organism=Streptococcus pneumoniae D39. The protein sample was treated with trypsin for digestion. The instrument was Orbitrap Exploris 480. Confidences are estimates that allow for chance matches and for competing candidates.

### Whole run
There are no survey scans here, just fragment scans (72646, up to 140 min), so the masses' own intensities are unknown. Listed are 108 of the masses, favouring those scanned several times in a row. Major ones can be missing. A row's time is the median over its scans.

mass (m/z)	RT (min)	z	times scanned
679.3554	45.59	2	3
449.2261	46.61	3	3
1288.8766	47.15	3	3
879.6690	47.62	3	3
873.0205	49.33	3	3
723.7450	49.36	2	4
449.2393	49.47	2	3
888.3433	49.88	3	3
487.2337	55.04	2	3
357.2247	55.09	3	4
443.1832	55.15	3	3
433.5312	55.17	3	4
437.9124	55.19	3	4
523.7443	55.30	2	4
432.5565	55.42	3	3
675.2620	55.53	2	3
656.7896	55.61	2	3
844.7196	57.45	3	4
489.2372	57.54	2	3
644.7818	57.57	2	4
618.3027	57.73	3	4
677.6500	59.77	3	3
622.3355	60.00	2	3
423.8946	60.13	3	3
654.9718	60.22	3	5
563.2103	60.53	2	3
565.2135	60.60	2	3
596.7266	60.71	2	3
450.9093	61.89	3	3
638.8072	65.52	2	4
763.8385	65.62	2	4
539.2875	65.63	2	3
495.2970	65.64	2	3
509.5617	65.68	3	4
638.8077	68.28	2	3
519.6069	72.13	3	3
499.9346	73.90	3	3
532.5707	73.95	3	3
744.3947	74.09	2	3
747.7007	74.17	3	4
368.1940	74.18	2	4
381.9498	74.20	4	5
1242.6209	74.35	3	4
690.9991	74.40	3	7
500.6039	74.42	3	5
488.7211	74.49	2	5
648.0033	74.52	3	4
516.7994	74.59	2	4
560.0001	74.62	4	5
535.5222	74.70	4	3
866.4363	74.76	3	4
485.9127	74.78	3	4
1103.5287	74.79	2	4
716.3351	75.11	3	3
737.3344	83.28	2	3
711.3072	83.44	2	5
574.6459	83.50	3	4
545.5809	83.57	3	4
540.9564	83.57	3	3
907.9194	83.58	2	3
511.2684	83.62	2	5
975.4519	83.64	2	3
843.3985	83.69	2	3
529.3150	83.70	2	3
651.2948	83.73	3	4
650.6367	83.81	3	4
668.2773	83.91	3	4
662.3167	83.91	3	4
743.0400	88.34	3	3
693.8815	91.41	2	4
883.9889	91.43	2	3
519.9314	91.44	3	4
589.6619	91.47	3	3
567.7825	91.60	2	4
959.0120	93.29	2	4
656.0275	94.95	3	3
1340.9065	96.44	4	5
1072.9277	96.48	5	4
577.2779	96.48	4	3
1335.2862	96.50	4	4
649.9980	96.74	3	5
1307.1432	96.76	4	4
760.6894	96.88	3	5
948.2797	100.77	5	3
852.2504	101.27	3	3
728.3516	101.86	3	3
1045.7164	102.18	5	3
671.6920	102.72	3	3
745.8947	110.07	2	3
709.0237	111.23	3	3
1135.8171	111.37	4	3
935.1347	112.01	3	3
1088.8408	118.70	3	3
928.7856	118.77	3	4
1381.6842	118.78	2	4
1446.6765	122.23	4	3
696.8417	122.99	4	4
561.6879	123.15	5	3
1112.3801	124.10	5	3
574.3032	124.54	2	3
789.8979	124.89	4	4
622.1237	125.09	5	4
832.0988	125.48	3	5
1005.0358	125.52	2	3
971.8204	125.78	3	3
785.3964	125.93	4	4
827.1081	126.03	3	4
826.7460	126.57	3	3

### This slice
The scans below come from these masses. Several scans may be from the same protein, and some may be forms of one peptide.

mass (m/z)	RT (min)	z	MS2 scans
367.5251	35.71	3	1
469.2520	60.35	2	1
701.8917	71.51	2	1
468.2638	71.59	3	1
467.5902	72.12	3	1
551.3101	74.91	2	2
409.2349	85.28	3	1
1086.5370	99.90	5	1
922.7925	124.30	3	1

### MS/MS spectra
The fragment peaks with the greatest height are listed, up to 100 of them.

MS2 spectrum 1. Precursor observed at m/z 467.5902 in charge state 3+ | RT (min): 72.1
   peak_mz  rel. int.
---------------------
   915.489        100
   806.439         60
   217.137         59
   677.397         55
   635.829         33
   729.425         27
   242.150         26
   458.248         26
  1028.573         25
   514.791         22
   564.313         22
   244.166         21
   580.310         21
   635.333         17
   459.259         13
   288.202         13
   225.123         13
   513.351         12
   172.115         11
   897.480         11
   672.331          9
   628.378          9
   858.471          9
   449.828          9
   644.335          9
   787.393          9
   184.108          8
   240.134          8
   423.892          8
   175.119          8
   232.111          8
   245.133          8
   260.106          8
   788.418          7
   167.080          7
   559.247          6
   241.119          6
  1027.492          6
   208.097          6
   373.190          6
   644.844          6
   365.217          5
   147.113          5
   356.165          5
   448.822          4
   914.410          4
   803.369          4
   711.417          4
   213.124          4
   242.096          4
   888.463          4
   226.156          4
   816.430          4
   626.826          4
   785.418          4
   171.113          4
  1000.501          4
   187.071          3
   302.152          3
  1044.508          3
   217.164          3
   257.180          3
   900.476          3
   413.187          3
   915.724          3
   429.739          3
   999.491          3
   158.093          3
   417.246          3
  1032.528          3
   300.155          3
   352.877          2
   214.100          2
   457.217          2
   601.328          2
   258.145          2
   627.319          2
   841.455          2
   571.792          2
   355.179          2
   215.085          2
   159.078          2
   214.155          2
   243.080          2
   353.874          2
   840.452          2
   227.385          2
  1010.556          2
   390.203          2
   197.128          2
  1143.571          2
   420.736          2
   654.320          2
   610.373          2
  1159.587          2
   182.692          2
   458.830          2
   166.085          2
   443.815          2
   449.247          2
Peptide: IQMIGETDRLPK [99%]
Source protein: Isoprenyl transferase (uppS, Q97SR4)
Interpreted peaks:
147.11  y1
159.08  int GE-CO
171.11  int IG
187.07  int GE
214.16  a2
217.14  int MI-CO
225.12  b2-NH3
226.16  y2-H2O
232.11  int QM-CO
242.15  b2
244.17  y2
245.13  int MI
257.18  y4(2+)
260.11  int QM
300.16  int IGE
302.15  int MIG
355.18  b3-H2O
356.17  b3-NH3
365.22  y6(2+)
373.19  b3
420.74  y7-H2O(2+)
429.74  y7(2+)
449.25  y8-H2O(2+)
458.25  y8(2+)
513.35  y4
514.79  y9(2+)
571.79  y10-NH3(2+)
580.31  y10(2+)
610.37  y5-H2O
628.38  y5
635.33  y11-H2O(2+)
635.83  y11-NH3(2+)
644.34  y11(2+)
711.42  y6-H2O
729.43  y6
840.45  y7-H2O
858.47  y7
897.48  y8-H2O
915.49  y8
1010.56  y9-H2O
1027.49  b9-NH3
1028.57  y9
1044.51  b9

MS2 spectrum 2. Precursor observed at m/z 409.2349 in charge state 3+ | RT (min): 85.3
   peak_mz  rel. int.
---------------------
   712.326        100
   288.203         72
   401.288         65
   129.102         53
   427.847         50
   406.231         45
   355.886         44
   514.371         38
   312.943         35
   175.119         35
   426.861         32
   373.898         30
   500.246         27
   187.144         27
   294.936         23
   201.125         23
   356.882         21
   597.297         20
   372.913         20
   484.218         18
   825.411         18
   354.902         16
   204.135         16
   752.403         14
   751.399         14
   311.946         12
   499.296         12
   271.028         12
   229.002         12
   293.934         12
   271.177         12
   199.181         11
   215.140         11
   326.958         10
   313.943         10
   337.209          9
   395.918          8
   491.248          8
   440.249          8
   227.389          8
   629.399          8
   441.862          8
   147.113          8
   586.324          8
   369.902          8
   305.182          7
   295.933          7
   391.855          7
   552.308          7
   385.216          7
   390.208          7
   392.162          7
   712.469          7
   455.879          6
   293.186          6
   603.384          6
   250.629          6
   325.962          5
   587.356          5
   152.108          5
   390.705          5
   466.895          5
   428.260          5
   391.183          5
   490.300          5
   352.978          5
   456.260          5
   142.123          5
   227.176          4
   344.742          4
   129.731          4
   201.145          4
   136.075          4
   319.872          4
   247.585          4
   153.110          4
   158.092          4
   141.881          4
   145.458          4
Peptide: DLRDPDLIIR [99%]
Source protein: Isoprenyl transferase (uppS, Q97SR4)
Interpreted peaks:
158.09  y1-NH3
175.12  y1
201.13  a2
201.15  y3(2+)
250.63  b4(2+)
271.18  y2-NH3
288.20  y2
385.22  b3
401.29  y3
484.22  int RDPD
499.30  y8(2+)
500.25  b4
514.37  y4
597.30  b5
629.40  y5
712.33  b6
825.41  b7

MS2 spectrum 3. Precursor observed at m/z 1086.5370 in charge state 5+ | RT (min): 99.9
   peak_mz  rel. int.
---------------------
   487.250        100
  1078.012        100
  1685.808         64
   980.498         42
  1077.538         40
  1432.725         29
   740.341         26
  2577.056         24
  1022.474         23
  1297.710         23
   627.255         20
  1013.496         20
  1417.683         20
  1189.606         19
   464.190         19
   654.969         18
Peptide: unidentified

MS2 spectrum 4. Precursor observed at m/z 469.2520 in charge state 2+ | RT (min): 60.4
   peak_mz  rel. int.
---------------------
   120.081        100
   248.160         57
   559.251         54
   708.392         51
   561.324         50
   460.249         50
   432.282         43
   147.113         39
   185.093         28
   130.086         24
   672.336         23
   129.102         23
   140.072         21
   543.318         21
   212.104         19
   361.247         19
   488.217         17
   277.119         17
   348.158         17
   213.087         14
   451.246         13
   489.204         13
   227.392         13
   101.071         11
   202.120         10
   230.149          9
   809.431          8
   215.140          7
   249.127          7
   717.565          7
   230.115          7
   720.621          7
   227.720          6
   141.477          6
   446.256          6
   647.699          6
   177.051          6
Peptide: QTFEALTK [99%]
Source protein: Isoprenyl transferase (uppS, Q97SR4)
Interpreted peaks:
101.07  a1
120.08  imm F
129.10  y1-H2O
130.09  y1-NH3
147.11  y1
202.12  a2
212.10  b2-H2O
213.09  b2-NH3
215.14  int LT
230.12  b2
230.15  y2-H2O
248.16  y2
277.12  int FE
348.16  int FEA
361.25  y3
432.28  y4
460.25  parent-H2O(2+)
488.22  b4-H2O
489.20  b4-NH3
543.32  y5-H2O
559.25  b5-H2O
561.32  y5
672.34  b6-H2O
708.39  y6
809.43  y7

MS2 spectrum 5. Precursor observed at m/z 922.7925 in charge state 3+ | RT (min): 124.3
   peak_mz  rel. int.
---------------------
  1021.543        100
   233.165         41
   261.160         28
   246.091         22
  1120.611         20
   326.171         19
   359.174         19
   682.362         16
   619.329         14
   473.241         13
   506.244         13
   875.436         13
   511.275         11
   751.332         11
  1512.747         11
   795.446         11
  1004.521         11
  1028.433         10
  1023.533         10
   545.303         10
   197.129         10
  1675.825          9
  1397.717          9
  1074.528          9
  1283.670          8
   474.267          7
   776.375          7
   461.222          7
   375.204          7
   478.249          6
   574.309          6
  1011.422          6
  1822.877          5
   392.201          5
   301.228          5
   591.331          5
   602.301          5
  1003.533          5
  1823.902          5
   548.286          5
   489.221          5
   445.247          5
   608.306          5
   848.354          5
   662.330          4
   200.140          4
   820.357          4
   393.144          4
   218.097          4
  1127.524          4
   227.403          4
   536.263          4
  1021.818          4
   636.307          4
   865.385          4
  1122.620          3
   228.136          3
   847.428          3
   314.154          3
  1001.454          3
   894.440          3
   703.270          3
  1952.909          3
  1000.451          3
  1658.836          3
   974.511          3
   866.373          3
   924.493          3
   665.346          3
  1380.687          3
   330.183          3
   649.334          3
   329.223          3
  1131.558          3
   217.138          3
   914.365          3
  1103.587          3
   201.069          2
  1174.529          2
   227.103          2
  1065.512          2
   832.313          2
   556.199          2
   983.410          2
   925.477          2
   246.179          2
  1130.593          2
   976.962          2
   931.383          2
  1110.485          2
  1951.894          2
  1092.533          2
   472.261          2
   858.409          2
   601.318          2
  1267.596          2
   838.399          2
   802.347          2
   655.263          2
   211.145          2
Peptide: FIMNLPVEFYDNYVPELHANNVK [99%]
Source protein: Isoprenyl transferase (uppS, Q97SR4)
Interpreted peaks:
197.13  int PV
200.14  int NL-CO
211.15  int LP
218.10  int MN-CO
227.10  int PE
228.14  int NL
233.17  a2
246.09  int MN
246.18  y2
261.16  b2
326.17  int PVE
359.17  int IMN
392.20  b3
393.14  int YDN
472.26  int IMNL
473.24  int PVEF
474.27  y4
478.25  a4
489.22  b4-NH3
506.24  b4
511.28  y9(2+)
545.30  y5
548.29  int PELHA
591.33  a5
601.32  b5-H2O
602.30  b5-NH3
619.33  b5
636.31  int PVEFY
662.33  int PELHAN
682.36  y6
751.33  int PVEFYD
795.45  y7
838.40  y14(2+)
924.49  y8
1003.53  y9-H2O
1004.52  y9-NH3
1021.54  y9
1065.51  y18-H2O(2+)
1074.53  y18(2+)
1103.59  y10-NH3
1120.61  y10
1283.67  y11
1380.69  y12-NH3
1397.72  y12
1512.75  y13
1675.83  y14
1822.88  y15

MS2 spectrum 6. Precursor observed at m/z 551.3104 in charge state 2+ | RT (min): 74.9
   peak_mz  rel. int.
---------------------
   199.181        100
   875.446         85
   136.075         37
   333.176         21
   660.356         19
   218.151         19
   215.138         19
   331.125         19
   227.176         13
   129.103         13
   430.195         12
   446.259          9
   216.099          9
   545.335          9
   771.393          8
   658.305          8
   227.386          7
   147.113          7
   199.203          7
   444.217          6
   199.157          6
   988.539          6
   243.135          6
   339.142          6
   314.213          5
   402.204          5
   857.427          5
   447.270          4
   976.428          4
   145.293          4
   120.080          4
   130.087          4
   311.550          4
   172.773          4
Peptide: LISQDVLDAK [99%]
Source protein: Isoprenyl transferase (uppS, Q97SR4)
Interpreted peaks:
129.10  y1-H2O
130.09  y1-NH3
147.11  y1
199.18  a2
216.10  int SQ
218.15  y2
227.18  b2
314.21  b3
331.13  int SQD
333.18  y3
430.20  int SQDV
446.26  y4
545.34  y5
660.36  y6
771.39  y7-NH3
857.43  y8-H2O
875.45  y8
988.54  y9

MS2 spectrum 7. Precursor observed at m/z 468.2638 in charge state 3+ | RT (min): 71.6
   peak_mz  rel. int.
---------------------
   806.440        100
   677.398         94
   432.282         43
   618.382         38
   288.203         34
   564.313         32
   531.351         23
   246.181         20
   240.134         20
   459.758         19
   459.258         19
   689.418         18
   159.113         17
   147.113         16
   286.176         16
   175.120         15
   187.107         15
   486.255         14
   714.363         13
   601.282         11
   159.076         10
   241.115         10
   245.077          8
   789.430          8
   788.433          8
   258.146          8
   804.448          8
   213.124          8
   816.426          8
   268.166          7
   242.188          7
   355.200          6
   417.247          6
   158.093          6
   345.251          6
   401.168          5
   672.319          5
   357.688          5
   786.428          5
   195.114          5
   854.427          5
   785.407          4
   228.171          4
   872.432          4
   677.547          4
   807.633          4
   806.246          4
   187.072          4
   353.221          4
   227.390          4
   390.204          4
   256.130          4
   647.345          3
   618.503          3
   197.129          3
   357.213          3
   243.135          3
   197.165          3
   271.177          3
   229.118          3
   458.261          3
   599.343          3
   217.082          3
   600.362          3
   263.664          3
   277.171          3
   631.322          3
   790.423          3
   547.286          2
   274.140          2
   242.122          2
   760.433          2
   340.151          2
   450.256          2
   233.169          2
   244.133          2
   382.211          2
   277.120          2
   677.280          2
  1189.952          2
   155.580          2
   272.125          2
Peptide: LKDELDASVSVVK [99%]
Source protein: Uncharacterized protein (SPD_1928, A0A0H2ZMP5)
Interpreted peaks:
147.11  y1
228.17  y2-H2O
240.13  int ASV-H2O
242.19  b2
246.18  y2
256.13  int SVS-H2O
258.15  int ASV
268.17  int VSV-H2O
274.14  int SVS
286.18  int VSV
345.25  y3
357.21  b3
357.69  b6(2+)
432.28  y4
458.26  a4
486.26  b4
531.35  y5
599.34  b5
618.38  y6
689.42  y7
714.36  b6
785.41  b7
786.43  y8-H2O
804.45  y8
854.43  b8-H2O
872.43  b8

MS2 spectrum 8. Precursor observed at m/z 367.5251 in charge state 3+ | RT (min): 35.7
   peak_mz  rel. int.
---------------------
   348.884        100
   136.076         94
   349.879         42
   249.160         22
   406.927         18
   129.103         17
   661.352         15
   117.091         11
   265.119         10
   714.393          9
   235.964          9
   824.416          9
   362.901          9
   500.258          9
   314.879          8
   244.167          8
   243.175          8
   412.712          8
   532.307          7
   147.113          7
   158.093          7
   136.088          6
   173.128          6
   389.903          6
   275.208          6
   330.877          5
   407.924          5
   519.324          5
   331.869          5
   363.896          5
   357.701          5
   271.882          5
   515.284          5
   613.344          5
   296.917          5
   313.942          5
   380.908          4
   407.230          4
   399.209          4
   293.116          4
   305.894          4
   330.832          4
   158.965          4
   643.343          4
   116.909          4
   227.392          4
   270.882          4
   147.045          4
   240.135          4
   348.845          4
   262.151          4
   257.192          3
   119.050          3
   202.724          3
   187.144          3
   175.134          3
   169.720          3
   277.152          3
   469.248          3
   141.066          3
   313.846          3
Peptide: YLYEQEKK [99%]
Source protein: Uncharacterized protein (SPD_1928, A0A0H2ZMP5)
Interpreted peaks:
129.10  y1-H2O
136.08  imm Y
147.11  y1
249.16  a2
275.21  y2
277.15  b2
412.71  y6(2+)
469.25  y7(2+)
515.28  y4-NH3
532.31  y4
643.34  y5-H2O
661.35  y5
824.42  y6
Likely also present: NATVTLTHSR [z=3] - y2 262.15, y3 399.21, y4 500.26, y5 613.34, y6 714.39

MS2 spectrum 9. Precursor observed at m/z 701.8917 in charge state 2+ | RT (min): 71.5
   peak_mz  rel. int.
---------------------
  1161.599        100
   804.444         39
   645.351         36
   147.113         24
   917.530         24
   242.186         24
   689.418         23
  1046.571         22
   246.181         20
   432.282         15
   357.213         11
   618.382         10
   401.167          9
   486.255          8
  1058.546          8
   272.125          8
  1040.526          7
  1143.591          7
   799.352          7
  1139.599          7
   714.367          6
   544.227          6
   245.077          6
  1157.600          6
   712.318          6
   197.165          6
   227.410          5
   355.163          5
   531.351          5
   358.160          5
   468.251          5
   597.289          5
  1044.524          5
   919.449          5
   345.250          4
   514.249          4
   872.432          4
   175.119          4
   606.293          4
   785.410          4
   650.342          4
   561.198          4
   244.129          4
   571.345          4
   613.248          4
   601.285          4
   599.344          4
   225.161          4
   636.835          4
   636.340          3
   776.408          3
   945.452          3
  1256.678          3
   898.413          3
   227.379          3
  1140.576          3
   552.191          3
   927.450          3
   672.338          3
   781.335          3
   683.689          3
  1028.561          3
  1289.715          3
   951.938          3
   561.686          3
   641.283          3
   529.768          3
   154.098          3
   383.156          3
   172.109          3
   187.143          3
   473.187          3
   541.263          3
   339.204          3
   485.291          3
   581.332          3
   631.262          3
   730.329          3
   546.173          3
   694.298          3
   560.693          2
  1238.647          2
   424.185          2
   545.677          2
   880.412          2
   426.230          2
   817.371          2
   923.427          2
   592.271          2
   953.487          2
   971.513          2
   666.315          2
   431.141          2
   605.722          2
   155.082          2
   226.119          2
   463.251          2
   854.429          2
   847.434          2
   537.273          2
Same neutral mass as scan 7, in a different charge state and at about the same time. Shared peaks include that scan's y1, y2, y3, y4, y5, y6, y7 and y8.
Peptide: LKDELDASVSVVK [99%]
Source protein: Uncharacterized protein (SPD_1928, A0A0H2ZMP5)
Interpreted peaks:
147.11  y1
225.16  b2-NH3
242.19  b2
244.13  int KD
245.08  int DE
246.18  y2
339.20  b3-H2O
345.25  y3
357.21  b3
358.16  int DEL
432.28  y4
473.19  int DELD
486.26  b4
529.77  b10(2+)
531.35  y5
571.35  a5
581.33  b5-H2O
599.34  b5
618.38  y6
636.34  y12-H2O(2+)
636.84  y12-NH3(2+)
645.35  y12(2+)
689.42  y7
714.37  b6
785.41  b7
804.44  y8
854.43  b8-H2O
872.43  b8
917.53  y9
953.49  b9-H2O
971.51  b9
1028.56  y10-H2O
1040.53  b10-H2O
1046.57  y10
1058.55  b10
1139.60  b11-H2O
1140.58  b11-NH3
1143.59  y11-H2O
1157.60  b11
1161.60  y11
1256.68  b12

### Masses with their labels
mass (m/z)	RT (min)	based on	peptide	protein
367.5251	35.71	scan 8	YLYEQEKK	Uncharacterized protein (A0A0H2ZMP5)
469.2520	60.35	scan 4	QTFEALTK	uppS
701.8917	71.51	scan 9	LKDELDASVSVVK	Uncharacterized protein (A0A0H2ZMP5)
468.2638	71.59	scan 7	LKDELDASVSVVK	Uncharacterized protein (A0A0H2ZMP5)
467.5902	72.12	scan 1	IQMIGETDRLPK	uppS
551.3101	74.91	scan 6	LISQDVLDAK	uppS
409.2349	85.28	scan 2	DLRDPDLIIR	uppS
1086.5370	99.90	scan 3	no label	-
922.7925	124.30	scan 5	FIMNLPVEFYDNYVPELHANNVK	uppS

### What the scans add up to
- Scans 1, 2, 4, 5 and 6: 5 peptides of Isoprenyl transferase (uppS, Q97SR4). These scans cover residues 86-128, 159-168 and 191-200 of its 252 residues.
- Scans 7, 8 and 9: 2 peptides of Uncharacterized protein (SPD_1928, A0A0H2ZMP5). These scans cover residues 62-74 and 86-93 of its 103 residues.